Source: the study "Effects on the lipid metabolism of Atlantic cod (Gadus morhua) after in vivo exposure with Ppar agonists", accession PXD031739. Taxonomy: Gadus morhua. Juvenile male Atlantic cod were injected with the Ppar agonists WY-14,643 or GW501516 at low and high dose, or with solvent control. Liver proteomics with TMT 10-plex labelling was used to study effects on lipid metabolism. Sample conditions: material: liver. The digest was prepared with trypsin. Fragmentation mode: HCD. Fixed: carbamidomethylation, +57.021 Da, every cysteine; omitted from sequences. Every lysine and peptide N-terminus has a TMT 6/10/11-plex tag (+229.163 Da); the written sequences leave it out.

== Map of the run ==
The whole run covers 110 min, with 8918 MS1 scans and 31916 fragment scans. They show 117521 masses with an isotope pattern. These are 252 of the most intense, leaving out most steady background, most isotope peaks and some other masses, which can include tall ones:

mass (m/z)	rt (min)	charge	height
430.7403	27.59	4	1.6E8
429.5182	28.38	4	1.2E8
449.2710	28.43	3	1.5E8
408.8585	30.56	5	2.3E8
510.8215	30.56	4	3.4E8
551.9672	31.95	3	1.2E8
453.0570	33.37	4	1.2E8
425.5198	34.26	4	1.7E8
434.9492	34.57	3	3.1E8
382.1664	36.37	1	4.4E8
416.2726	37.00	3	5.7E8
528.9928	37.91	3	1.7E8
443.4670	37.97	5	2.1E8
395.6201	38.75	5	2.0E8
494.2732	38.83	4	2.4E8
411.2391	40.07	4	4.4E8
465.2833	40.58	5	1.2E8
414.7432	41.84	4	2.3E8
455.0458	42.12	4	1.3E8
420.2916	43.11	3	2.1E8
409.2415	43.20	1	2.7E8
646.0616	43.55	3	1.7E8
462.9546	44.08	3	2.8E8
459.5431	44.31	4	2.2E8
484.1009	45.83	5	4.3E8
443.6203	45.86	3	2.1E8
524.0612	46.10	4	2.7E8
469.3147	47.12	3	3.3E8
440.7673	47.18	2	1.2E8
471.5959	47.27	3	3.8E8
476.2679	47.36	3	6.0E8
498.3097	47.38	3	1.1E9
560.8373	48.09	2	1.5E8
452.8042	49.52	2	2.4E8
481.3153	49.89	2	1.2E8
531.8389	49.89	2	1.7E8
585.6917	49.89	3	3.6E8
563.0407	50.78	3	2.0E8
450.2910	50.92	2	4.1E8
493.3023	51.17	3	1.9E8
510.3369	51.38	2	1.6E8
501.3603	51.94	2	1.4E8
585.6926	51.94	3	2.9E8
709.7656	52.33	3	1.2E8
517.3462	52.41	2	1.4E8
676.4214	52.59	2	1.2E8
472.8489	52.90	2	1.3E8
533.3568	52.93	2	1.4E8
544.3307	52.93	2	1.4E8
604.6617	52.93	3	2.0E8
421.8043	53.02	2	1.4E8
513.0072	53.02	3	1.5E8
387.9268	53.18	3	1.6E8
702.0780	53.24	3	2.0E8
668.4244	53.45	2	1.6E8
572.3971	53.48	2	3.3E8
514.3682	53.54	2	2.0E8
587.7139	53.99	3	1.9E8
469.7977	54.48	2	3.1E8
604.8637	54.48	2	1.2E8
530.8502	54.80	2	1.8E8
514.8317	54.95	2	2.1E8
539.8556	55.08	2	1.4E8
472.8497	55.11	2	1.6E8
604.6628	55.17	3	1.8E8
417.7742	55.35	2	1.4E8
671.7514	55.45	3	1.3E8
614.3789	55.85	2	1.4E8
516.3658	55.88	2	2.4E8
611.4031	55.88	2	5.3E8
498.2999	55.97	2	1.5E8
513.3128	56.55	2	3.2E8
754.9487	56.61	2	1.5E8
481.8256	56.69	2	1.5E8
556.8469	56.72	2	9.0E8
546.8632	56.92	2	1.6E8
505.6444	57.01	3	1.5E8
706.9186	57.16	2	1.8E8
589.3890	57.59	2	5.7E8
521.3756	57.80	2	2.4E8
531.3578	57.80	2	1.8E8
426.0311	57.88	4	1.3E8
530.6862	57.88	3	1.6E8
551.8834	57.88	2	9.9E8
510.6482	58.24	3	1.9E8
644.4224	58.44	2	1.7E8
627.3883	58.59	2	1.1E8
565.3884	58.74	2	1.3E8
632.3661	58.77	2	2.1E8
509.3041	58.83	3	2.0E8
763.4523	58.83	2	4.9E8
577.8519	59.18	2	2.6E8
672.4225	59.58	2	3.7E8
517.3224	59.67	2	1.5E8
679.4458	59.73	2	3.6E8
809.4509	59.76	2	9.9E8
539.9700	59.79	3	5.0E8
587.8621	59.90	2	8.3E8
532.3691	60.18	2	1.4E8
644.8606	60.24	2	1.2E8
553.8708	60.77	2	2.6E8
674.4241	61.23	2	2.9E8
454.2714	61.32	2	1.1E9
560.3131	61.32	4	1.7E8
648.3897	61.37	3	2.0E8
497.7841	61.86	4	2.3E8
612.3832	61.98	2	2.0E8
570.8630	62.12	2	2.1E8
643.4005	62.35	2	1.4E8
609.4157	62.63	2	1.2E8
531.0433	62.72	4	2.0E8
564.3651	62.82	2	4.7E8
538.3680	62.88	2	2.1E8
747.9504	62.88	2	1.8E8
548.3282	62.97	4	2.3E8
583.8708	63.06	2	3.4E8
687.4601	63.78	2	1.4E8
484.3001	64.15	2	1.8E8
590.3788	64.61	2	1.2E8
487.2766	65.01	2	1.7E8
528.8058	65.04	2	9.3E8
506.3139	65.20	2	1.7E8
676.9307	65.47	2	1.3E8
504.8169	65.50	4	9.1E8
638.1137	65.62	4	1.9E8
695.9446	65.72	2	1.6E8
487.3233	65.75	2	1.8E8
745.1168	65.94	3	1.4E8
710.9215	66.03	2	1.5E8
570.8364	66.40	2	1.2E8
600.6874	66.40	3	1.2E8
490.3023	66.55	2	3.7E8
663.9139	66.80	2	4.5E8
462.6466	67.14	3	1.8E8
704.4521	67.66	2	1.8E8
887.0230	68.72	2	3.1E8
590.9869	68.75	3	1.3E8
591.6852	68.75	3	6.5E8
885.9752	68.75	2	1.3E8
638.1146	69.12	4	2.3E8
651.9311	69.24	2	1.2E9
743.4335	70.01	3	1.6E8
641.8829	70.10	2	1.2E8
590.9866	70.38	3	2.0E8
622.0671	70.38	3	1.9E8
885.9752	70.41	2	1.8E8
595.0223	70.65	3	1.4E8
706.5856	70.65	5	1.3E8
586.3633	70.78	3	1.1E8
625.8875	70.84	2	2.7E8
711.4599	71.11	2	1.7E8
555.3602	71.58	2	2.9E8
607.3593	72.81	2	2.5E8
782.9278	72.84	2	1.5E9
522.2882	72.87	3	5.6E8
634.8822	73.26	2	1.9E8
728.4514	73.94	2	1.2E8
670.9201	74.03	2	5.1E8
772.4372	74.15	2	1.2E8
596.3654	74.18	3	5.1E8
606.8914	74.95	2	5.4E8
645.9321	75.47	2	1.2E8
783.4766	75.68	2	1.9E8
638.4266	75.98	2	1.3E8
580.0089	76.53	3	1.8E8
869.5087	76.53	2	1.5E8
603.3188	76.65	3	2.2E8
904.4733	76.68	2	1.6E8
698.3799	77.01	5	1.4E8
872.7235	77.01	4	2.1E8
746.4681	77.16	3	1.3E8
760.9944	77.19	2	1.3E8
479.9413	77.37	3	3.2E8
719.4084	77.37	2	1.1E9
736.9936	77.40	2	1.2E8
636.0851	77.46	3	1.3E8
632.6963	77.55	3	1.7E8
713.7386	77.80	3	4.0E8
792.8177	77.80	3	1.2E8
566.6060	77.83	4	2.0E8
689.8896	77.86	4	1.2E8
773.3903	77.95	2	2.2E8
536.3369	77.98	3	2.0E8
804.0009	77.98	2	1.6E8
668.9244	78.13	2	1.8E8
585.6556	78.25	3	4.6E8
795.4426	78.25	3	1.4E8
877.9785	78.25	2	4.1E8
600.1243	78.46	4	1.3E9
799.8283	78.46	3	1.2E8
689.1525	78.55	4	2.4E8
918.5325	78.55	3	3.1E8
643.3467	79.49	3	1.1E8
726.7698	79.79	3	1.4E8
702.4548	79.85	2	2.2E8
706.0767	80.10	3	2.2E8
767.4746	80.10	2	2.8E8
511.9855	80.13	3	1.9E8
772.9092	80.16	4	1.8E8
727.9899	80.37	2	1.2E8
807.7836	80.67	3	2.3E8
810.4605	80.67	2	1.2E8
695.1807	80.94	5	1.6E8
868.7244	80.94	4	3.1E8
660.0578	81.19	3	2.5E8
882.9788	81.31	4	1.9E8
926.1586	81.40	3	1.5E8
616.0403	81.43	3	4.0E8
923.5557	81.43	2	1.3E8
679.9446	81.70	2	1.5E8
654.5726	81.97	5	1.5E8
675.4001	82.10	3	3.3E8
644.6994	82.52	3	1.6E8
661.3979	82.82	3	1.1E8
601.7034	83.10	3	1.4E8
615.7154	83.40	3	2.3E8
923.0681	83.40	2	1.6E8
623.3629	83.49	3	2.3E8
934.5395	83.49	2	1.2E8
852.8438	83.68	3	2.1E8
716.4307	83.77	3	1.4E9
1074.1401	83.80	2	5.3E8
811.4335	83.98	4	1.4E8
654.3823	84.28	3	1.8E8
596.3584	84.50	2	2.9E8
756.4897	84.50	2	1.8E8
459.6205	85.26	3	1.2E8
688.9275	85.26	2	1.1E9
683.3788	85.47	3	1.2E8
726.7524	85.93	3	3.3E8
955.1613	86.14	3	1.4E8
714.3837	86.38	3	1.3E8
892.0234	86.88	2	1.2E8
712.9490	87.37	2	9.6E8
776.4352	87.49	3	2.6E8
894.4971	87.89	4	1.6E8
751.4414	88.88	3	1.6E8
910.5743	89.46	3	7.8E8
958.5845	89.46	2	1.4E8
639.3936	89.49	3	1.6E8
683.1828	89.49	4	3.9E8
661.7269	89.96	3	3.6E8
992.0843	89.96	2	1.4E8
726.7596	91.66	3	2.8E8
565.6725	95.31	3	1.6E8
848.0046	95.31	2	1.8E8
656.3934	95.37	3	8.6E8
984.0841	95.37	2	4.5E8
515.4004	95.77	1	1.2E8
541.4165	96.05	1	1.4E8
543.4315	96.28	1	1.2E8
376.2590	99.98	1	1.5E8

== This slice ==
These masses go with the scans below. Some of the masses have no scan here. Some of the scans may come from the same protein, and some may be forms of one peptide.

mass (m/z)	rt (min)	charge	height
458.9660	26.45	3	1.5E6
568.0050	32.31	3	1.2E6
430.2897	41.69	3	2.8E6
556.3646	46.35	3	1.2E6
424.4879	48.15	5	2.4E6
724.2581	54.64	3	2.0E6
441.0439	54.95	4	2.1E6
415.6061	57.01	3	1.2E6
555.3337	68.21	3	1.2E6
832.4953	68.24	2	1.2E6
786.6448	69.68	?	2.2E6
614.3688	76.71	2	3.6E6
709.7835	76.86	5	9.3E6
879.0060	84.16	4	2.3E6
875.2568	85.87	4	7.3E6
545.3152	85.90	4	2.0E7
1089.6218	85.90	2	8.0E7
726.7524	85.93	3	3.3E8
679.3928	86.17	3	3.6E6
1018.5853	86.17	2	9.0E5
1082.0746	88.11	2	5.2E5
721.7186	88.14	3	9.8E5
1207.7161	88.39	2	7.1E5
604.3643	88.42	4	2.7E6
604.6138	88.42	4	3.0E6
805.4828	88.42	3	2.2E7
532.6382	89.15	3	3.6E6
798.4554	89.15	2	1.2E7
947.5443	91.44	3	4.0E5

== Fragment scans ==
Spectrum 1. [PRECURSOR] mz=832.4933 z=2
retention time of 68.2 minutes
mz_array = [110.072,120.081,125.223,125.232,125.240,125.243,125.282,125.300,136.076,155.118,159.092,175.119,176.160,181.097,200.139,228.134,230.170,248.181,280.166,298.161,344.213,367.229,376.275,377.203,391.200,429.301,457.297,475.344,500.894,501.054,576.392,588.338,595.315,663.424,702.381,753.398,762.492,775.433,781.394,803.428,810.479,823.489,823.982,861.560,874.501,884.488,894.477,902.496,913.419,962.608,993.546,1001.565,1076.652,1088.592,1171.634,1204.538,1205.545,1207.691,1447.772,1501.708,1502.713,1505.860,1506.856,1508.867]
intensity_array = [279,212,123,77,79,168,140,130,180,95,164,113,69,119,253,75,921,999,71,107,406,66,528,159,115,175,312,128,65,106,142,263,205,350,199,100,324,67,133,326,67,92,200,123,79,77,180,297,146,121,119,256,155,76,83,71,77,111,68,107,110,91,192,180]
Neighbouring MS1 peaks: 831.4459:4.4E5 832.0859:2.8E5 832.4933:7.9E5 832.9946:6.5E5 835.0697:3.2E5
Sequence: NLMNTVVSTVK, confident
What each peak is: 376.275 [y(1)], 475.344 [y(2)], 576.392 [y(3)], 663.424 [y(4)], 762.492 [y(5)], 861.560 [y(6)], 962.608 [y(7)], 1076.652 [y(8)], 1207.691 [y(9)], 344.213 [b(1)], 457.297 [b(2)], 588.338 [b(3)], 702.381 [b(4)], 803.428 [b(5)], 902.496 [b(6)], 1001.565 [b(7)], 1088.592 [b(8)], 884.488 [b(6)-H2O], 1171.634 [b(9)-H2O], 429.301 [a(2)], 775.433 [a(5)], 874.501 [a(6)], 823.489 [precursor-H2O++], 823.982 [precursor-NH3++], 230.170 [cleaved tag]

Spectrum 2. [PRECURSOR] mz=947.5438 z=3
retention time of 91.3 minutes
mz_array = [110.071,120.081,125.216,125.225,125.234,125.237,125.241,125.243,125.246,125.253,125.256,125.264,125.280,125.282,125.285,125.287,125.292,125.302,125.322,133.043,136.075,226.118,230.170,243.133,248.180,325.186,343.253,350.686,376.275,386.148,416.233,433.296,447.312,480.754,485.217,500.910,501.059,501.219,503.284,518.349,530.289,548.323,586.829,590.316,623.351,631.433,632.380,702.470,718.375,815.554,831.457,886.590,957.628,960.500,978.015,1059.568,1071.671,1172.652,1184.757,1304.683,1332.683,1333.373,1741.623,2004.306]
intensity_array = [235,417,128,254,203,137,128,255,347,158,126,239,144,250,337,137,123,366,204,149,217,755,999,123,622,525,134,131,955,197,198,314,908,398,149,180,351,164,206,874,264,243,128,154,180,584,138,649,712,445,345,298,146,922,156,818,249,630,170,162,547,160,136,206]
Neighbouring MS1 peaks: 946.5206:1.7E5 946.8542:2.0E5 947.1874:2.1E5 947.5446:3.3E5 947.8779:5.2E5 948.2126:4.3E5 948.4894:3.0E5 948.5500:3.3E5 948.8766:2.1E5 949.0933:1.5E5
Sequence: MAASQLEVLCPQVINAALALAAK, confident
What each peak is: 376.275 [y(1)], 447.312 [y(2)], 518.349 [y(3)], 631.433 [y(4)], 702.470 [y(5)], 815.554 [y(6)], 886.590 [y(7)], 957.628 [y(8)], 1071.671 [y(9)], 1184.757 [y(10)], 503.284 [b(3)], 590.316 [b(4)], 718.375 [b(5)], 831.457 [b(6)], 960.500 [b(7)], 1059.568 [b(8)], 1172.652 [b(9)], 1332.683 [b(10)], 1304.683 [a(10)], 226.118 [internal PQ], 243.133 [internal LE], 325.186 [internal PQV], 386.148 [internal CPQ], 485.217 [internal CPQV], 623.351 [internal PQVINA], 133.043 [immonium C(cam)], 230.170 [cleaved tag]

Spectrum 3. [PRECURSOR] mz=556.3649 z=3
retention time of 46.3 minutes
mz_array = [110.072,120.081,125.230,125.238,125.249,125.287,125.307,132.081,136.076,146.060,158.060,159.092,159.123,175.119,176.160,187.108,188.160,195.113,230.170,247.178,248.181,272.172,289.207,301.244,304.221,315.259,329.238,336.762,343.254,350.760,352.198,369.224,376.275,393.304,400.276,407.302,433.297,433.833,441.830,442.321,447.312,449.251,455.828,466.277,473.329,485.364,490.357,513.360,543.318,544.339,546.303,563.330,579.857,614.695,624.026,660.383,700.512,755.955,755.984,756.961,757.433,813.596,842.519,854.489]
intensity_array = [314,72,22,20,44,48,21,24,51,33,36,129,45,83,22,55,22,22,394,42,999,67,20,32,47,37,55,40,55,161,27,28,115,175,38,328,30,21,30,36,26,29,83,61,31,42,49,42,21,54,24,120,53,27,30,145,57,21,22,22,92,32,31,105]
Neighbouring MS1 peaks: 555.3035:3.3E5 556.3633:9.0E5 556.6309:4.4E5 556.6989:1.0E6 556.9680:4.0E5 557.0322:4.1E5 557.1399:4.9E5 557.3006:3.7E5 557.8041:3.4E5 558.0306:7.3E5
Sequence: IKLPPPPPPPR, confident
What each peak is: 175.119 [y(1)], 272.172 [y(2)], 369.224 [y(3)], 466.277 [y(4)], 563.330 [y(5)], 660.383 [y(6)], 757.433 [y(7)], 854.489 [y(8)], 343.254 [b(1)], 700.512 [b(2)], 350.760 [b(2)++], 813.596 [b(3)], 407.302 [b(3)++], 455.828 [b(4)++], 352.198 [y(3)-NH3], 449.251 [y(4)-NH3], 546.303 [y(5)-NH3], 447.312 [b(4)-NH3++], 315.259 [a(1)], 230.170 [cleaved tag]

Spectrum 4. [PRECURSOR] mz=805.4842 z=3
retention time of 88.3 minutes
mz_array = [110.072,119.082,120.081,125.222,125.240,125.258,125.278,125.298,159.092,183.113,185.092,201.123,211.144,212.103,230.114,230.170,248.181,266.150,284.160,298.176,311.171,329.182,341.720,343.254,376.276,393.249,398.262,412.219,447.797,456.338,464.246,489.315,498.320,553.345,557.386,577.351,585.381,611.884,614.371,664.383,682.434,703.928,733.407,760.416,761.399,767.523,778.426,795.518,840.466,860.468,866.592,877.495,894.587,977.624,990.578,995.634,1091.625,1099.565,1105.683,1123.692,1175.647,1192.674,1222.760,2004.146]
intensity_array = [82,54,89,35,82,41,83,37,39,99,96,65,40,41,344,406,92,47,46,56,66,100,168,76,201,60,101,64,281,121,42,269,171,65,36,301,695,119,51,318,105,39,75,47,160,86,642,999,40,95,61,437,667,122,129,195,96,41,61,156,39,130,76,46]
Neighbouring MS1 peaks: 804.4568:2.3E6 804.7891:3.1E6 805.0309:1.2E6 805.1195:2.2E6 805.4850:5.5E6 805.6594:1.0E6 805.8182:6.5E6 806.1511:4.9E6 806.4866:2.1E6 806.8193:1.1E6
Sequence: LLEPLVTQVTTLVNSSNK, confident
What each peak is: 376.276 [y(1)], 577.351 [y(3)], 664.383 [y(4)], 778.426 [y(5)], 877.495 [y(6)], 990.578 [y(7)], 1091.625 [y(8)], 1192.674 [y(9)], 343.254 [b(1)], 456.338 [b(2)], 585.381 [b(3)], 682.434 [b(4)], 795.518 [b(5)], 894.587 [b(6)], 995.634 [b(7)], 1123.692 [b(8)], 1222.760 [b(9)], 760.416 [y(5)-H2O], 761.399 [y(5)-NH3], 860.468 [y(6)-NH3], 1175.647 [y(9)-NH3], 977.624 [b(7)-H2O], 1105.683 [b(8)-H2O], 557.386 [a(3)], 767.523 [a(5)], 866.592 [a(6)], 183.113 [internal VT-H2O], 201.123 [internal VT], 211.144 [internal PL], 212.103 [internal TQ-H2O], 230.114 [internal TQ], 311.171 [internal VTQ-H2O], 329.182 [internal VTQ], 230.170 [cleaved tag]

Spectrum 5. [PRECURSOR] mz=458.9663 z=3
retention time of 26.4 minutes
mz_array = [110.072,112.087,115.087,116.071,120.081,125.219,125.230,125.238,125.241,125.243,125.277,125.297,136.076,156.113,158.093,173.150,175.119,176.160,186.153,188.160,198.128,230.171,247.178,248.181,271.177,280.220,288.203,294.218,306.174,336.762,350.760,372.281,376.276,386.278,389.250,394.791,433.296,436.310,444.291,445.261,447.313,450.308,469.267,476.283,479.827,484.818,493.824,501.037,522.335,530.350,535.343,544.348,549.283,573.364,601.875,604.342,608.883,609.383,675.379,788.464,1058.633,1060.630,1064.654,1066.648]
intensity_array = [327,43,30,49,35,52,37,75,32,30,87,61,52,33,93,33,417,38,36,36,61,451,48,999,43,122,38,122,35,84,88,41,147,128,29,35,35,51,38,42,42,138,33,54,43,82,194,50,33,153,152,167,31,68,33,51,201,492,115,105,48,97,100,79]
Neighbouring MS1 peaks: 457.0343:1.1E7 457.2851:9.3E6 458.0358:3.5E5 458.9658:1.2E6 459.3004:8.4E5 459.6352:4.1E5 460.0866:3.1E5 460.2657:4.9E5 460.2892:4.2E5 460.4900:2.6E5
Sequence: KIAQSTLR, confident
What each peak is: 175.119 [y(1)], 288.203 [y(2)], 389.250 [y(3)], 476.283 [y(4)], 604.342 [y(5)], 675.379 [y(6)], 788.464 [y(7)], 294.218 [b(1)++], 350.760 [b(2)++], 386.278 [b(3)++], 450.308 [b(4)++], 493.824 [b(5)++], 544.348 [b(6)++], 158.093 [y(1)-NH3], 271.177 [y(2)-NH3], 484.818 [b(5)-H2O++], 535.343 [b(6)-H2O++], 112.087 [immonium R-NH3], 230.171 [cleaved tag]

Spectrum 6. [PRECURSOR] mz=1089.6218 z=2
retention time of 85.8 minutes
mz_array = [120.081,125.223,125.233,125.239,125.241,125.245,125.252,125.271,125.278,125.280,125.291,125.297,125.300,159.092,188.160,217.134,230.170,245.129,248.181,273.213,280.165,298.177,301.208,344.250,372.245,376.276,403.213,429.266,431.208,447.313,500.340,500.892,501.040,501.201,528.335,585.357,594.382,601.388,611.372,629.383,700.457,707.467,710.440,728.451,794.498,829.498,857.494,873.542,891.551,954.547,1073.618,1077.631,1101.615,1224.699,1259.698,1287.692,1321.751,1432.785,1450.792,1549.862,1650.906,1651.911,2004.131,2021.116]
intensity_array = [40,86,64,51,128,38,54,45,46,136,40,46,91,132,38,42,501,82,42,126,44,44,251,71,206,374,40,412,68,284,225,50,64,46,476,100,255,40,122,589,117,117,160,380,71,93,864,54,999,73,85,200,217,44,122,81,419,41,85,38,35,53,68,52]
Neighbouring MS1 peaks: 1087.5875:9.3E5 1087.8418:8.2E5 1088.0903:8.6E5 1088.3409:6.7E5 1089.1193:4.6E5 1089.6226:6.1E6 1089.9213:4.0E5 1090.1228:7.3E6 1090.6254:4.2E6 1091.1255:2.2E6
Sequence: AAGVTVEPFWPSLFAK, confident
What each peak is: 376.276 [y(1)], 447.313 [y(2)], 594.382 [y(3)], 707.467 [y(4)], 794.498 [y(5)], 891.551 [y(6)], 1077.631 [y(7)], 1224.699 [y(8)], 1321.751 [y(9)], 1450.792 [y(10)], 1549.862 [y(11)], 1650.906 [y(12)], 301.208 [b(1)], 372.245 [b(2)], 429.266 [b(3)], 528.335 [b(4)], 629.383 [b(5)], 728.451 [b(6)], 857.494 [b(7)], 954.547 [b(8)], 1101.615 [b(9)], 1287.692 [b(10)], 873.542 [y(6)-H2O], 1432.785 [y(10)-H2O], 611.372 [b(5)-H2O], 710.440 [b(6)-H2O], 273.213 [a(1)], 344.250 [a(2)], 500.340 [a(4)], 601.388 [a(5)], 700.457 [a(6)], 829.498 [a(7)], 1073.618 [a(9)], 1259.698 [a(10)], 217.134 [internal PF-CO], 245.129 [internal PF], 280.165 [internal PSL-H2O], 298.177 [internal PSL], 431.208 [internal PFW], 120.081 [immonium F], 159.092 [immonium W], 230.170 [cleaved tag], 1651.911 [y(12) M+1]

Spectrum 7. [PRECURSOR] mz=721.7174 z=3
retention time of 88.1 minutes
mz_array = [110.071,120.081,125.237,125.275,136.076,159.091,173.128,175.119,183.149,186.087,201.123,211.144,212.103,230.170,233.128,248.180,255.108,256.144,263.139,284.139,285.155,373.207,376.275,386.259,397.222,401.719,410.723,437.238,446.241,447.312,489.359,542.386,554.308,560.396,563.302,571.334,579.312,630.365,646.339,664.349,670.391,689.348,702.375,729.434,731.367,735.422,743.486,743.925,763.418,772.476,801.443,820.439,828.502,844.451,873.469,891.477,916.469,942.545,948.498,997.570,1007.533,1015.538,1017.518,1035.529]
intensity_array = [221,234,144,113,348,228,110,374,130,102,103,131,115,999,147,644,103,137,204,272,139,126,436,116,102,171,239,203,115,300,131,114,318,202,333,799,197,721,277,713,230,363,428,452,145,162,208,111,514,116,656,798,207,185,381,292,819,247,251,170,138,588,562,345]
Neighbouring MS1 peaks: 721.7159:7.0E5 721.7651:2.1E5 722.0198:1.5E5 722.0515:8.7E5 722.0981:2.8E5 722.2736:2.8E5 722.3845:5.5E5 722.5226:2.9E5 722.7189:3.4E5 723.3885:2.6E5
Sequence: FGETVGAGSLVDVMPWLR, confident
What each peak is: 175.119 [y(1)], 571.334 [y(4)], 702.375 [y(5)], 801.443 [y(6)], 916.469 [y(7)], 1015.538 [y(8)], 563.302 [b(3)], 664.349 [b(4)], 763.418 [b(5)], 820.439 [b(6)], 891.477 [b(7)], 948.498 [b(8)], 1035.529 [b(9)], 554.308 [y(4)-NH3], 646.339 [b(4)-H2O], 873.469 [b(7)-H2O], 1017.518 [b(9)-H2O], 735.422 [a(5)], 1007.533 [a(9)], 173.128 [internal TV-CO], 186.087 [internal GAG], 201.123 [internal TV], 256.144 [internal PW-CO], 284.139 [internal PW], 285.155 [internal VGAG], 397.222 [internal PWL], 120.081 [immonium F], 159.091 [immonium W], 230.170 [cleaved tag]

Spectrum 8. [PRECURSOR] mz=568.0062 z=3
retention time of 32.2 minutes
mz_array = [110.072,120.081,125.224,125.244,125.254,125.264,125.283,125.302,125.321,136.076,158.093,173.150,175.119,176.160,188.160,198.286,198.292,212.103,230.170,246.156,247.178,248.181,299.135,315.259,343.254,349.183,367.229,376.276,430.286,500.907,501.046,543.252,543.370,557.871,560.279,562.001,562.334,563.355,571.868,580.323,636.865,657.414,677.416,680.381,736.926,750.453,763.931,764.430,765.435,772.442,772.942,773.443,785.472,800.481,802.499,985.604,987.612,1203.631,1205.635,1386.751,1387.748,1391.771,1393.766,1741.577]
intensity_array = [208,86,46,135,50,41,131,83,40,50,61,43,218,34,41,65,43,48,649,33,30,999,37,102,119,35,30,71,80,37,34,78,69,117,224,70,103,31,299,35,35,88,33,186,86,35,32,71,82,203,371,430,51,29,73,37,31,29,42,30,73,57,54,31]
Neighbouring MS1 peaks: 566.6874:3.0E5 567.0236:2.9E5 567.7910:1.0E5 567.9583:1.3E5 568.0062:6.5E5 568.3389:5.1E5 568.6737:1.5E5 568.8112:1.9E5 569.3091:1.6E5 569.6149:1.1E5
Sequence: ISLNQKPNSSR, confident
What each peak is: 175.119 [y(1)], 349.183 [y(3)], 560.279 [y(5)], 580.323 [y(8)++], 636.865 [y(9)++], 680.381 [y(10)++], 343.254 [b(1)], 430.286 [b(2)], 543.370 [b(3)], 657.414 [b(4)], 785.472 [b(5)], 571.868 [b(6)++], 677.416 [b(8)++], 158.093 [y(1)-NH3], 543.252 [y(5)-NH3], 563.355 [b(6)-NH3++], 315.259 [a(1)], 562.001 [precursor-H2O+++], 562.334 [precursor-NH3+++], 299.135 [internal PNS], 230.170 [cleaved tag]

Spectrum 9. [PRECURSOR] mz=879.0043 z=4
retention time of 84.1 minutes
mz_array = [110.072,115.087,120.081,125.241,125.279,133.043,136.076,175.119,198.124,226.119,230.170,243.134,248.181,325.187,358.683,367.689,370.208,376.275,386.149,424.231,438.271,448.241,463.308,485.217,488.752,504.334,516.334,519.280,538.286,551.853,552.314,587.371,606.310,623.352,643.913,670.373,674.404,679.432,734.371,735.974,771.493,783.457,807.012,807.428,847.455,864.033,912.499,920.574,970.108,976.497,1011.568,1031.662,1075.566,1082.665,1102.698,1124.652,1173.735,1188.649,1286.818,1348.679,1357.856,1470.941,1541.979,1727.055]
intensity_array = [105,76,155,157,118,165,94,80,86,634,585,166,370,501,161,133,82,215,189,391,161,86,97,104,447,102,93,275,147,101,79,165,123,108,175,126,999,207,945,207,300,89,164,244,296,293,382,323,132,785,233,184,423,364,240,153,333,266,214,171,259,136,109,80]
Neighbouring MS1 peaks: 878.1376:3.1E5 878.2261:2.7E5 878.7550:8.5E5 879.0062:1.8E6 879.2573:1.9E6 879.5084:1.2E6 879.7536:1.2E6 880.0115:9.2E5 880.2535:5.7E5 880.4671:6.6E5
Sequence: M(ox)AASQLEVLCPQVINAALALAAKPNSK with an M+1 precursor, confident
What each peak is: 376.275 [y(1)], 463.308 [y(2)], 674.404 [y(4)], 1031.662 [y(5)], 516.334 [y(5)++], 1102.698 [y(6)], 551.853 [y(6)++], 1173.735 [y(7)], 587.371 [y(7)++], 1286.818 [y(8)], 643.913 [y(8)++], 1357.856 [y(9)], 679.432 [y(9)++], 1470.941 [y(10)], 735.974 [y(10)++], 1541.979 [y(11)], 771.493 [y(11)++], 807.012 [y(12)++], 1727.055 [y(13)], 864.033 [y(13)++], 920.574 [y(14)++], 970.108 [y(15)++], 1082.665 [y(17)++], 448.241 [b(2)], 519.280 [b(3)], 606.310 [b(4)], 734.371 [b(5)], 847.455 [b(6)], 976.497 [b(7)], 1075.566 [b(8)], 1188.649 [b(9)], 1348.679 [b(10)], 670.373 [b(5)-CH4SO], 783.457 [b(6)-CH4SO], 912.499 [b(7)-CH4SO], 1011.568 [b(8)-CH4SO], 1124.652 [b(9)-CH4SO], 198.124 [internal PQ-CO], 226.119 [internal PQ], 243.134 [internal LE], 325.187 [internal PQV], 370.208 [internal INAA], 386.149 [internal CPQ], 438.271 [internal PQVI], 485.217 [internal CPQV], 552.314 [internal PQVIN], 623.352 [internal PQVINA], 133.043 [immonium C(cam)], 230.170 [cleaved tag]

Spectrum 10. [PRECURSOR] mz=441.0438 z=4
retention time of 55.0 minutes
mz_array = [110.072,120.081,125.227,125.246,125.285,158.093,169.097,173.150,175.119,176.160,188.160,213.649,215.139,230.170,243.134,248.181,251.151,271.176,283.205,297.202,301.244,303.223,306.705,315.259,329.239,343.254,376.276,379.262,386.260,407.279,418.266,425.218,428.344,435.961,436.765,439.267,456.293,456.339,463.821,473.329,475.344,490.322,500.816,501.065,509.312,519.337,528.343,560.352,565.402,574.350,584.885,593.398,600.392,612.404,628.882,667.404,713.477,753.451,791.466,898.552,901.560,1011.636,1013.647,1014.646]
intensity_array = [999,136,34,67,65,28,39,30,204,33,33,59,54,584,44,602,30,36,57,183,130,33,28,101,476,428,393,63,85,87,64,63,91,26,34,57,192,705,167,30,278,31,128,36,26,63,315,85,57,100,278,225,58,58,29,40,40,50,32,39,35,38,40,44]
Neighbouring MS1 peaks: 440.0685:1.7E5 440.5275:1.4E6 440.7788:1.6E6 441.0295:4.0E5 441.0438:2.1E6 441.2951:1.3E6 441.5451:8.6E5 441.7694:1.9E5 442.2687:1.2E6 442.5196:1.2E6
Sequence: LIHLEIKPAIR, confident
What each peak is: 175.119 [y(1)], 456.293 [y(4)], 407.279 [y(5)++], 463.821 [y(6)++], 528.343 [y(7)++], 584.885 [y(8)++], 343.254 [b(1)], 456.339 [b(2)], 593.398 [b(3)], 297.202 [b(3)++], 418.266 [b(5)++], 435.961 [b(7)+++], 158.093 [y(1)-NH3], 271.176 [y(2)-NH3], 439.267 [y(4)-NH3], 519.337 [y(7)-H2O++], 315.259 [a(1)], 428.344 [a(2)], 565.402 [a(3)], 169.097 [internal PA], 215.139 [internal LE-CO], 243.134 [internal LE], 251.151 [internal IH], 600.392 [internal EIK], 713.477 [internal LEIK], 110.072 [immonium H], 230.170 [cleaved tag]

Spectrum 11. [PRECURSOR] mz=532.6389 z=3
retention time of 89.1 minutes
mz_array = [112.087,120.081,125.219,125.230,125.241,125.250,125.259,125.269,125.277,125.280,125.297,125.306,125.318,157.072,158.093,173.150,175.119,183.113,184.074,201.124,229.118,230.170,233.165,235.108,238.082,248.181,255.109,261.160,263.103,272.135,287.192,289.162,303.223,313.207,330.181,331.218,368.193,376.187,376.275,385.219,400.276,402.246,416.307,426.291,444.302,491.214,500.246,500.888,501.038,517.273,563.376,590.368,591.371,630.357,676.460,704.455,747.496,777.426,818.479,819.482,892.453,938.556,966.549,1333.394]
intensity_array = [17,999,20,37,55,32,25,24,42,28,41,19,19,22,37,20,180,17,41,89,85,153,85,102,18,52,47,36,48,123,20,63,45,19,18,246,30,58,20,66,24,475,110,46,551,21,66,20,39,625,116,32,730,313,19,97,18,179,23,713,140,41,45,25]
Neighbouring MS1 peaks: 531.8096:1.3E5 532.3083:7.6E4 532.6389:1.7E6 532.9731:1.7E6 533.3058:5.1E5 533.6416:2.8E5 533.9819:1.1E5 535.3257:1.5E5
Sequence: TIFLDFLDLNR, confident
What each peak is: 175.119 [y(1)], 289.162 [y(2)], 402.246 [y(3)], 517.273 [y(4)], 630.357 [y(5)], 777.426 [y(6)], 892.453 [y(7)], 331.218 [b(1)], 444.302 [b(2)], 591.371 [b(3)], 704.455 [b(4)], 819.482 [b(5)], 966.549 [b(6)], 158.093 [y(1)-NH3], 272.135 [y(2)-NH3], 385.219 [y(3)-NH3], 500.246 [y(4)-NH3], 426.291 [b(2)-H2O], 303.223 [a(1)], 416.307 [a(2)], 563.376 [a(3)], 676.460 [a(4)], 938.556 [a(6)], 201.124 [internal LD-CO], 229.118 [internal LD], 233.165 [internal IF-CO], 235.108 [internal DF-CO], 261.160 [internal IF], 263.103 [internal DF], 376.187 [internal FLD], 491.214 [internal DFLD], 112.087 [immonium R-NH3], 120.081 [immonium F], 230.170 [cleaved tag]

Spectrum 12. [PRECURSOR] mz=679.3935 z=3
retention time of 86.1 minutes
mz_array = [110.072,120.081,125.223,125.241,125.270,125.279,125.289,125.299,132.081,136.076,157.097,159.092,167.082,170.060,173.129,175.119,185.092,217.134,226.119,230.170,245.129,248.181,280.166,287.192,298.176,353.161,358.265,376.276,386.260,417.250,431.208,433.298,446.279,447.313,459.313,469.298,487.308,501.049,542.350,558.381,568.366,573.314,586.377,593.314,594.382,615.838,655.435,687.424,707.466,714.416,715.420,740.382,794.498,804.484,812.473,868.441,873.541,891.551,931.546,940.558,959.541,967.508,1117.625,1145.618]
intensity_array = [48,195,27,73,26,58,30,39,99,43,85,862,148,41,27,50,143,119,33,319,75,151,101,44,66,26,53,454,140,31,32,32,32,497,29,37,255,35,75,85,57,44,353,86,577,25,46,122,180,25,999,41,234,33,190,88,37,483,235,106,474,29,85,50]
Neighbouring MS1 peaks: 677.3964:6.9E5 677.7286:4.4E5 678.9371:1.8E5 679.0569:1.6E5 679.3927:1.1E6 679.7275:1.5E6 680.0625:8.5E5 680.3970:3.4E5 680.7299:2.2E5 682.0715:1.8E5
Against scan 6, the neutral mass is about 142.07 Da lighter. Recurring here: that scan's y(1), y(2), y(3), y(4), y(5) and y(6). Moved by the same mass: scan 6's b(3) to 287.192 (b(1) here), b(4) to 386.260 (b(2) here), b(5) to 487.308 (b(3) here), b(6) to 586.377 (b(4) here), b(7) to 715.420 (b(5) here).
Sequence: GVTVEPFWPSLFAK, confident
What each peak is: 376.276 [y(1)], 447.313 [y(2)], 594.382 [y(3)], 707.466 [y(4)], 794.498 [y(5)], 891.551 [y(6)], 446.279 [y(6)++], 287.192 [b(1)], 386.260 [b(2)], 487.308 [b(3)], 586.377 [b(4)], 715.420 [b(5)], 812.473 [b(6)], 959.541 [b(7)], 1145.618 [b(8)], 873.541 [y(6)-H2O], 469.298 [b(3)-H2O], 568.366 [b(4)-H2O], 358.265 [a(2)], 459.313 [a(3)], 558.381 [a(4)], 687.424 [a(5)], 931.546 [a(7)], 1117.625 [a(8)], 157.097 [internal PS-CO], 167.082 [internal PS-H2O], 185.092 [internal PS], 217.134 [internal PF-CO], 245.129 [internal PF], 280.166 [internal PSL-H2O], 298.176 [internal PSL], 431.208 [internal PFW], 120.081 [immonium F], 159.092 [immonium W], 230.170 [cleaved tag]

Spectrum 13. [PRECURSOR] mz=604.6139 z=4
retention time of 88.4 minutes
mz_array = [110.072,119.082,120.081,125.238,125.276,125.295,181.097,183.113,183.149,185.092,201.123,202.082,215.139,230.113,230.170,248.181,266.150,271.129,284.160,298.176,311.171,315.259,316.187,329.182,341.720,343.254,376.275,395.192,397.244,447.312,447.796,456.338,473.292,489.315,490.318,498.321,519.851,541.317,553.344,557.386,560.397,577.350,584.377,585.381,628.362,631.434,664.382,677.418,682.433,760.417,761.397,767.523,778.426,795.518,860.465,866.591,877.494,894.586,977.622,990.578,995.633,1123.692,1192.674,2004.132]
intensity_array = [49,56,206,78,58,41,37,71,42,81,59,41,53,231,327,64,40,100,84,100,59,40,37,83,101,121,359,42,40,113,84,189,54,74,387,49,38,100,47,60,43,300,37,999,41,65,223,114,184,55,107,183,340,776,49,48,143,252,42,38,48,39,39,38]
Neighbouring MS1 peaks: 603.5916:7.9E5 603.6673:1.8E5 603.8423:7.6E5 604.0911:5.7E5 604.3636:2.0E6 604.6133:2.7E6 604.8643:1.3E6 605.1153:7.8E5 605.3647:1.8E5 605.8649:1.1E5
Sequence: LLEPLVTQVTTLVNSSNK with an M+1 precursor, confident
What each peak is: 376.275 [y(1)], 490.318 [y(2)], 577.350 [y(3)], 664.382 [y(4)], 778.426 [y(5)], 877.494 [y(6)], 990.578 [y(7)], 1192.674 [y(9)], 343.254 [b(1)], 456.338 [b(2)], 585.381 [b(3)], 682.433 [b(4)], 795.518 [b(5)], 894.586 [b(6)], 995.633 [b(7)], 1123.692 [b(8)], 473.292 [y(2)-NH3], 760.417 [y(5)-H2O], 761.397 [y(5)-NH3], 860.465 [y(6)-NH3], 977.622 [b(7)-H2O], 315.259 [a(1)], 557.386 [a(3)], 767.523 [a(5)], 866.591 [a(6)], 183.113 [internal VT-H2O], 201.123 [internal VT], 202.082 [internal NS], 215.139 [internal TL], 230.113 [internal TQ], 298.176 [internal TTL-H2O], 311.171 [internal VTQ-H2O], 316.187 [internal TTL], 329.182 [internal VTQ], 230.170 [cleaved tag]

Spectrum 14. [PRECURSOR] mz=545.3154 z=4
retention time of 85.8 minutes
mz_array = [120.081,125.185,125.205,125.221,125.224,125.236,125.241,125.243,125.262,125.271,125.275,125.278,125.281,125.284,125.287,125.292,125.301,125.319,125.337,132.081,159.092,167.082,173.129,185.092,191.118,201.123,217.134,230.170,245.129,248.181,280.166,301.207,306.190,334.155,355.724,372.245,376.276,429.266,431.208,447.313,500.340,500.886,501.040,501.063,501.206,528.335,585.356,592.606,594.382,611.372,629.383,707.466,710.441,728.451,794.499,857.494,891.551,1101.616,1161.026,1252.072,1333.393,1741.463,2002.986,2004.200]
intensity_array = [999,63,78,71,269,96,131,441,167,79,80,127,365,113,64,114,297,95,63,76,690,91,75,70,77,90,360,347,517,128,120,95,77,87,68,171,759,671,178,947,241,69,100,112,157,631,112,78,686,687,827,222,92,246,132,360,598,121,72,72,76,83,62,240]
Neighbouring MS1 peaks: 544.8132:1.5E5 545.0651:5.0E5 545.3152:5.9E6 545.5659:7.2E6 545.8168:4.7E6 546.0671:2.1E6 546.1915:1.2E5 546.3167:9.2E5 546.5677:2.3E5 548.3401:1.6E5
The same neutral mass as scan 6, at another charge and at about the same time. Shared peaks include scan 6's b(7), b(9), y(1), y(2), y(3), y(4), y(5) and y(6).
Sequence: AAGVTVEPFWPSLFAK, confident
What each peak is: 376.276 [y(1)], 447.313 [y(2)], 594.382 [y(3)], 707.466 [y(4)], 794.499 [y(5)], 891.551 [y(6)], 301.207 [b(1)], 372.245 [b(2)], 429.266 [b(3)], 528.335 [b(4)], 629.383 [b(5)], 728.451 [b(6)], 857.494 [b(7)], 1101.616 [b(9)], 611.372 [b(5)-H2O], 710.441 [b(6)-H2O], 500.340 [a(4)], 167.082 [internal PS-H2O], 173.129 [internal VT-CO], 185.092 [internal PS], 201.123 [internal VT], 217.134 [internal PF-CO], 245.129 [internal PF], 334.155 [internal FW], 431.208 [internal PFW], 120.081 [immonium F], 159.092 [immonium W], 230.170 [cleaved tag]

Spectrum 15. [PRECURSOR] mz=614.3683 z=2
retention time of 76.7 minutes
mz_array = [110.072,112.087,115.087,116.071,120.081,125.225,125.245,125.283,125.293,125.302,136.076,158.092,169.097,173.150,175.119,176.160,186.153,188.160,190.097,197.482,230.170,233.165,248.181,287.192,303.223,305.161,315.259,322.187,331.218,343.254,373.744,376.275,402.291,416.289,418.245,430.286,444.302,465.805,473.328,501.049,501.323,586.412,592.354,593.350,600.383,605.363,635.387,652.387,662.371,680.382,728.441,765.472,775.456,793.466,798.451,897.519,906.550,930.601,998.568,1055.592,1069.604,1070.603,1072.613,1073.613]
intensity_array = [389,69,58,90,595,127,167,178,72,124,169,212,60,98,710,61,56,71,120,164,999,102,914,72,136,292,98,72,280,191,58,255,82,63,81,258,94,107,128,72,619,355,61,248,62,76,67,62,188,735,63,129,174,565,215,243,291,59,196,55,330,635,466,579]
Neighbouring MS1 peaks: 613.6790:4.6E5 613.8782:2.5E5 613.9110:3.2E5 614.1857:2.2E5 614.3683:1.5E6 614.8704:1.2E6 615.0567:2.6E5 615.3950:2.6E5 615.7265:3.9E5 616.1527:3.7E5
Sequence: TVYSLLFR, confident
What each peak is: 175.119 [y(1)], 322.187 [y(2)], 635.387 [y(5)], 798.451 [y(6)], 897.519 [y(7)], 331.218 [b(1)], 430.286 [b(2)], 593.350 [b(3)], 680.382 [b(4)], 793.466 [b(5)], 906.550 [b(6)], 158.092 [y(1)-NH3], 305.161 [y(2)-NH3], 418.245 [y(3)-NH3], 662.371 [b(4)-H2O], 775.456 [b(5)-H2O], 303.223 [a(1)], 402.291 [a(2)], 652.387 [a(4)], 765.472 [a(5)], 605.363 [precursor-H2O++], 112.087 [immonium R-NH3], 120.081 [immonium F], 136.076 [immonium Y], 230.170 [cleaved tag]

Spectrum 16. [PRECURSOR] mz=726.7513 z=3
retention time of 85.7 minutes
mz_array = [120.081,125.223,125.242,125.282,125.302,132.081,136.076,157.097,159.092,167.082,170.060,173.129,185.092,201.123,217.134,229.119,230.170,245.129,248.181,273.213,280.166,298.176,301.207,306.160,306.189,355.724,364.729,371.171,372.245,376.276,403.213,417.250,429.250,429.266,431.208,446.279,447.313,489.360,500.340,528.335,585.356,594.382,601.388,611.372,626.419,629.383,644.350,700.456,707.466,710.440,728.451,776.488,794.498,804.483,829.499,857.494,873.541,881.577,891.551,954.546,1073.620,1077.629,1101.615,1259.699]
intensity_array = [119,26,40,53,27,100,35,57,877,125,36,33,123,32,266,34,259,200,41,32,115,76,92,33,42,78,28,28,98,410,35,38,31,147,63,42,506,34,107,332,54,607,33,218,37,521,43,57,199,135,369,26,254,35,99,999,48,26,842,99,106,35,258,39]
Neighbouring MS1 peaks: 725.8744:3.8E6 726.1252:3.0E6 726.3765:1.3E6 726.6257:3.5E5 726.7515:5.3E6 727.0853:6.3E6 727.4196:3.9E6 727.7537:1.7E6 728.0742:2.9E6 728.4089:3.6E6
Same neutral mass as scan 14, at another charge and at about the same time. Shared peaks include that scan's b(7), b(9), y(1), y(2), y(3), y(4), y(5) and y(6).
Sequence: AAGVTVEPFWPSLFAK, confident
What each peak is: 376.276 [y(1)], 447.313 [y(2)], 594.382 [y(3)], 707.466 [y(4)], 794.498 [y(5)], 891.551 [y(6)], 446.279 [y(6)++], 1077.629 [y(7)], 301.207 [b(1)], 372.245 [b(2)], 429.266 [b(3)], 528.335 [b(4)], 629.383 [b(5)], 728.451 [b(6)], 857.494 [b(7)], 954.546 [b(8)], 1101.615 [b(9)], 776.488 [y(5)-H2O], 873.541 [y(6)-H2O], 611.372 [b(5)-H2O], 710.440 [b(6)-H2O], 273.213 [a(1)], 500.340 [a(4)], 601.388 [a(5)], 700.456 [a(6)], 829.499 [a(7)], 1073.620 [a(9)], 157.097 [internal GV], 167.082 [internal PS-H2O], 173.129 [internal VT-CO], 185.092 [internal PS], 201.123 [internal VT], 217.134 [internal PF-CO], 229.119 [internal VE], 245.129 [internal PF], 280.166 [internal PSL-H2O], 298.176 [internal PSL], 371.171 [internal WPS], 431.208 [internal PFW], 120.081 [immonium F], 159.092 [immonium W], 230.170 [cleaved tag]

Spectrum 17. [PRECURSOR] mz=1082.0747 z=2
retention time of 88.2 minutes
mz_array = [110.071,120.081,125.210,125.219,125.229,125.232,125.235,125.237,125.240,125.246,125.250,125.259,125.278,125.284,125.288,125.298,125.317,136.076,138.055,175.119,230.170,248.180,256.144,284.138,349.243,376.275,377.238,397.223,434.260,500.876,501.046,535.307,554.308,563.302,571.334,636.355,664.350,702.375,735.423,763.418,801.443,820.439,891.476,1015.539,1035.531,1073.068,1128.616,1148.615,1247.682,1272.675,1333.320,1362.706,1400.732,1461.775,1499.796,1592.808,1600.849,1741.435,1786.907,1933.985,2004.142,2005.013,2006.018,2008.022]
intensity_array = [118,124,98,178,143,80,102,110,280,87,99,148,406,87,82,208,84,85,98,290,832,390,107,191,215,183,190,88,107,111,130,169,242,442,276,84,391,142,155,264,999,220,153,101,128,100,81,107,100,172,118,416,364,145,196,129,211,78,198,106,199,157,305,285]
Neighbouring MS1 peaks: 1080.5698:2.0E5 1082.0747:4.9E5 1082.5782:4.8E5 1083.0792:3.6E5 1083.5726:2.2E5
The same neutral mass as scan 7, at another charge and at about the same time. The peaks in common include that scan's b(6), b(7), b(9), y(1), y(4), y(5), y(6) and y(8).
Sequence: FGETVGAGSLVDVMPWLR, confident
What each peak is: 175.119 [y(1)], 571.334 [y(4)], 702.375 [y(5)], 801.443 [y(6)], 1015.539 [y(8)], 1128.616 [y(9)], 1272.675 [y(11)], 1400.732 [y(13)], 1499.796 [y(14)], 1600.849 [y(15)], 1786.907 [y(17)], 377.238 [b(1)], 434.260 [b(2)], 563.302 [b(3)], 664.350 [b(4)], 763.418 [b(5)], 820.439 [b(6)], 891.476 [b(7)], 1035.531 [b(9)], 1148.615 [b(10)], 1247.682 [b(11)], 1362.706 [b(12)], 1461.775 [b(13)], 1592.808 [b(14)], 554.308 [y(4)-NH3], 349.243 [a(1)], 535.307 [a(3)], 636.355 [a(4)], 735.423 [a(5)], 1073.068 [precursor-H2O++], 256.144 [internal PW-CO], 284.138 [internal PW], 397.223 [internal PWL], 120.081 [immonium F], 230.170 [cleaved tag]

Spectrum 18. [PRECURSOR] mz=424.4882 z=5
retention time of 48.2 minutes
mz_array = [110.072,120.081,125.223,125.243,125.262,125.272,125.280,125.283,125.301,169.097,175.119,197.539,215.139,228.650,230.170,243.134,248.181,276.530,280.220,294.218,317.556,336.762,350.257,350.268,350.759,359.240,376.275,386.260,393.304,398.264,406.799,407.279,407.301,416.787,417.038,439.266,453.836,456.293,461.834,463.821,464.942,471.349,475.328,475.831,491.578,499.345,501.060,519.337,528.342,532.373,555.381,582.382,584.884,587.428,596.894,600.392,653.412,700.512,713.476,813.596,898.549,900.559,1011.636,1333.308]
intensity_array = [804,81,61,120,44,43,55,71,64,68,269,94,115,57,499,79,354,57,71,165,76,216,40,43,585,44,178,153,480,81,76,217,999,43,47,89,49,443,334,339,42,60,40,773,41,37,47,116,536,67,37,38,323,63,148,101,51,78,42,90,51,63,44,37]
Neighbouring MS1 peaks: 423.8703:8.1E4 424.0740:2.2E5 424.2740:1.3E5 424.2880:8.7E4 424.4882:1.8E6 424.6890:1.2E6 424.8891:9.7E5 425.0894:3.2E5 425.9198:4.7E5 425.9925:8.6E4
Relative to scan 10, this peptide measures about 357.26 Da heavier. The peaks in common include that scan's y(1), y(4), y(5)++, y(6)++, y(7)++ and y(8)++. Shifted by that mass, divided by the ion's charge: scan 10's b(1) to 700.512 (b(2) here), b(2) to 813.596 (b(3) here), b(3)++ to 475.831 (b(4)++ here), b(5)++ to 596.894 (b(6)++ here).
Sequence: KLIHLEIKPAIR, confident
What each peak is: 175.119 [y(1)], 359.240 [y(3)], 456.293 [y(4)], 228.650 [y(4)++], 407.279 [y(5)++], 463.821 [y(6)++], 528.342 [y(7)++], 584.884 [y(8)++], 653.412 [y(9)++], 587.428 [b(1)], 294.218 [b(1)++], 700.512 [b(2)], 350.759 [b(2)++], 813.596 [b(3)], 407.301 [b(3)++], 475.831 [b(4)++], 317.556 [b(4)+++], 532.373 [b(5)++], 596.894 [b(6)++], 398.264 [b(6)+++], 439.266 [y(4)-NH3], 519.337 [y(7)-H2O++], 169.097 [internal PA], 215.139 [internal LE-CO], 243.134 [internal LE], 471.349 [internal IK], 582.382 [internal EIK-H2O], 600.392 [internal EIK], 713.476 [internal LEIK], 110.072 [immonium H], 230.170 [cleaved tag]

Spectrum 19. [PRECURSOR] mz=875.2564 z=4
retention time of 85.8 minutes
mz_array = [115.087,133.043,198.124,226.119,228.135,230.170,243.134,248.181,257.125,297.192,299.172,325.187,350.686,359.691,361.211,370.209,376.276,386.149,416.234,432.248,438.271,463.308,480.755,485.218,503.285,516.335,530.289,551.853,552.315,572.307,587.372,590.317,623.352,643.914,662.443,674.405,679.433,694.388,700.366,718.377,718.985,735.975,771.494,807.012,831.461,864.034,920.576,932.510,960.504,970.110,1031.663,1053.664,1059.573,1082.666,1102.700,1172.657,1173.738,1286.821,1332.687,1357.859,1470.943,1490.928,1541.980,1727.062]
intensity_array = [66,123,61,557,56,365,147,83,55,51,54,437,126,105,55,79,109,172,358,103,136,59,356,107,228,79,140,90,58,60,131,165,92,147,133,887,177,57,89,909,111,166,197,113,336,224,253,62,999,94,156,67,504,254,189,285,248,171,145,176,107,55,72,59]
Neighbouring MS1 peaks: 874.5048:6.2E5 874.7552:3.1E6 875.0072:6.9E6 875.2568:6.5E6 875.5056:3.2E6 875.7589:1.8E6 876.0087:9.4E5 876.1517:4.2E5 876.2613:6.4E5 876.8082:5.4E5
Sequence: MAASQLEVLCPQVINAALALAAKPNSK with an M+2 precursor, confident
What each peak is: 376.276 [y(1)], 463.308 [y(2)], 674.405 [y(4)], 1031.663 [y(5)], 516.335 [y(5)++], 1102.700 [y(6)], 551.853 [y(6)++], 1173.738 [y(7)], 587.372 [y(7)++], 1286.821 [y(8)], 643.914 [y(8)++], 1357.859 [y(9)], 679.433 [y(9)++], 1470.943 [y(10)], 735.975 [y(10)++], 1541.980 [y(11)], 771.494 [y(11)++], 807.012 [y(12)++], 1727.062 [y(13)], 864.034 [y(13)++], 920.576 [y(14)++], 970.110 [y(15)++], 1082.666 [y(17)++], 361.211 [b(1)], 432.248 [b(2)], 503.285 [b(3)], 590.317 [b(4)], 718.377 [b(5)], 831.461 [b(6)], 960.504 [b(7)], 1059.573 [b(8)], 1172.657 [b(9)], 1332.687 [b(10)], 572.307 [b(4)-H2O], 700.366 [b(5)-H2O], 932.510 [a(7)], 198.124 [internal PQ-CO], 226.119 [internal PQ], 228.135 [internal QV], 243.134 [internal LE], 257.125 [internal NAA], 299.172 [internal INA], 325.187 [internal PQV], 370.209 [internal INAA], 386.149 [internal CPQ], 438.271 [internal PQVI], 485.218 [internal CPQV], 552.315 [internal PQVIN], 623.352 [internal PQVINA], 133.043 [immonium C(cam)], 230.170 [cleaved tag]

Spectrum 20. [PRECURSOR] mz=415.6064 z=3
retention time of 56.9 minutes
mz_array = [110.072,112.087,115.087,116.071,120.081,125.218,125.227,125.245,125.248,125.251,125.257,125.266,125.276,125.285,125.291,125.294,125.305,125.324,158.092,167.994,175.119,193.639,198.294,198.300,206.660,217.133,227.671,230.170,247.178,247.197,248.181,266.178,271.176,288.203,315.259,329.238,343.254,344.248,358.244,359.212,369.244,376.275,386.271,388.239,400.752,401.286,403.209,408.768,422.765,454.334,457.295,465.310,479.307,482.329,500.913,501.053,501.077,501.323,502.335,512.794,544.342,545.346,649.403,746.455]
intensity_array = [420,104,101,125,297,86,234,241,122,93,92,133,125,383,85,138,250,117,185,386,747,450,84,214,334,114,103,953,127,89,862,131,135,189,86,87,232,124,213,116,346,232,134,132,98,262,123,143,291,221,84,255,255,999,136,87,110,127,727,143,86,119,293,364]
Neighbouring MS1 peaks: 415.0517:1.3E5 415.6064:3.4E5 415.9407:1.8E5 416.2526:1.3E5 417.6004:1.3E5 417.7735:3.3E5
Sequence: RIPFTLLR, confident
What each peak is: 175.119 [y(1)], 288.203 [y(2)], 401.286 [y(3)], 502.335 [y(4)], 649.403 [y(5)], 746.455 [y(6)], 386.271 [b(1)], 193.639 [b(1)++], 422.765 [b(5)++], 479.307 [b(6)++], 158.092 [y(1)-NH3], 271.176 [y(2)-NH3], 482.329 [b(2)-NH3], 112.087 [immonium R-NH3], 120.081 [immonium F], 230.170 [cleaved tag]

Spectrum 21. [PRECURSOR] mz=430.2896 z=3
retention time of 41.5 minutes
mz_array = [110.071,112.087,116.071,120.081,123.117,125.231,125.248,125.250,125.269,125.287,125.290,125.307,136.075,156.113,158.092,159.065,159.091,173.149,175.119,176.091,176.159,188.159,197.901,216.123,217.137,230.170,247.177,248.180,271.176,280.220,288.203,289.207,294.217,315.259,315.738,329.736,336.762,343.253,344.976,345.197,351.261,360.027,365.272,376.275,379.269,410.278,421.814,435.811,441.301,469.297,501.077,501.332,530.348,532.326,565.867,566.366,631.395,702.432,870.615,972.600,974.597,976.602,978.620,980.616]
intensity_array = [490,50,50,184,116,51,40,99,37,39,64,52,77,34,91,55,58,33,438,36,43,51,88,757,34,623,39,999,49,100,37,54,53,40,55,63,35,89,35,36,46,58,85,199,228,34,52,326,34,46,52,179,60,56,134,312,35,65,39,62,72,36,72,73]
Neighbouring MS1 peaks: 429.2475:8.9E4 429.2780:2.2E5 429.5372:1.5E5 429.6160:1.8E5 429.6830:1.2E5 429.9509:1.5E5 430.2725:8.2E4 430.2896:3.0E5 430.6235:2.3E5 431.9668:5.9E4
Sequence: KAVLMIR, confident
What each peak is: 175.119 [y(1)], 288.203 [y(2)], 532.326 [y(4)], 631.395 [y(5)], 702.432 [y(6)], 294.217 [b(1)++], 329.736 [b(2)++], 379.269 [b(3)++], 870.615 [b(4)], 435.811 [b(4)++], 501.332 [b(5)++], 158.092 [y(1)-NH3], 271.176 [y(2)-NH3], 112.087 [immonium R-NH3], 230.170 [cleaved tag]

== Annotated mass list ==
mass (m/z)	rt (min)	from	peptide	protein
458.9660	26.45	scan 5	KIAQSTLR	Cytochrome P450, family 1, subfamily C, polypeptide 2 (A0A8C5AHB5)
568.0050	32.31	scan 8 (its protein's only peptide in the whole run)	ISLNQKPNSSR	LMO7 (rests on one peptide)
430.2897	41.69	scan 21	KAVLMIR	ctnna1
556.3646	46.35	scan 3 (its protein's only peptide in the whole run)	IKLPPPPPPPR	mta2 (rests on one peptide)
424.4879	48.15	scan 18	KLIHLEIKPAIR	MAP2K1
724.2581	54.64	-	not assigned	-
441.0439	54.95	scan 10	LIHLEIKPAIR	MAP2K1
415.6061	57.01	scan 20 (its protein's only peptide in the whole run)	RIPFTLLR	hspb1 (rests on one peptide)
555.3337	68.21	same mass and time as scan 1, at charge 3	NLMNTVVSTVK	ctnna1
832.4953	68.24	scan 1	NLMNTVVSTVK	ctnna1
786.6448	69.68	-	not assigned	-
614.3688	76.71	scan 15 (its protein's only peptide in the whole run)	TVYSLLFR	UQCR10 (rests on one peptide)
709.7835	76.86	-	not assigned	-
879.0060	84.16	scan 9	M(ox)AASQLEVLCPQVINAALALAAKPNSK with an M+1 precursor	ctnna1
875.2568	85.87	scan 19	MAASQLEVLCPQVINAALALAAKPNSK with an M+2 precursor	ctnna1
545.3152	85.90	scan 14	AAGVTVEPFWPSLFAK	Large ribosomal subunit protein P1 (A0A8C4ZXE0)
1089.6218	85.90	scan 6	AAGVTVEPFWPSLFAK	Large ribosomal subunit protein P1 (A0A8C4ZXE0)
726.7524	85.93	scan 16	AAGVTVEPFWPSLFAK	Large ribosomal subunit protein P1 (A0A8C4ZXE0)
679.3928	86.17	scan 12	GVTVEPFWPSLFAK	Large ribosomal subunit protein P1 (A0A8C4ZXE0)
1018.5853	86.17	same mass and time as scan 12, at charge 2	GVTVEPFWPSLFAK	Large ribosomal subunit protein P1 (A0A8C4ZXE0)
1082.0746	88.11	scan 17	FGETVGAGSLVDVMPWLR	Cytochrome P450, family 1, subfamily C, polypeptide 2 (A0A8C5AHB5)
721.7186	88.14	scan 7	FGETVGAGSLVDVMPWLR	Cytochrome P450, family 1, subfamily C, polypeptide 2 (A0A8C5AHB5)
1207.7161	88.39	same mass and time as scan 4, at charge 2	LLEPLVTQVTTLVNSSNK	ctnna1
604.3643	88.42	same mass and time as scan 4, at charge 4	LLEPLVTQVTTLVNSSNK	ctnna1
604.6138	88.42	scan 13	LLEPLVTQVTTLVNSSNK with an M+1 precursor	ctnna1
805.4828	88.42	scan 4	LLEPLVTQVTTLVNSSNK	ctnna1
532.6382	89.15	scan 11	TIFLDFLDLNR	Cytochrome P450, family 1, subfamily C, polypeptide 2 (A0A8C5AHB5)
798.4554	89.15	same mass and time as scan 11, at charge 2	TIFLDFLDLNR	Cytochrome P450, family 1, subfamily C, polypeptide 2 (A0A8C5AHB5)
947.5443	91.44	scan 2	MAASQLEVLCPQVINAALALAAK	ctnna1

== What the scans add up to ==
- Scans 1, 2, 4, 9, 13, 19 and 21: 5 peptides of Catenin alpha-1 (ctnna1, A0A8C5A7K3). These scans cover residues 91-108, 514-540, 689-695 and 886-896 of its 969 residues.
- Scans 5, 7, 11 and 17: 3 peptides of Cytochrome P450, family 1, subfamily C, polypeptide 2 (A0A8C5AHB5). These scans cover residues 160-167, 245-262 and 270-280 of its 532 residues.
- Scans 6, 12, 14 and 16: 2 peptides of Large ribosomal subunit protein P1 (A0A8C4ZXE0). These scans cover residues 34-49 of its 75 residues.
- Scans 10 and 18: 2 peptides of Dual specificity mitogen-activated protein kinase kinase 1 (MAP2K1, A0A8C5CCW4). These scans cover residues 171-182 of its 468 residues.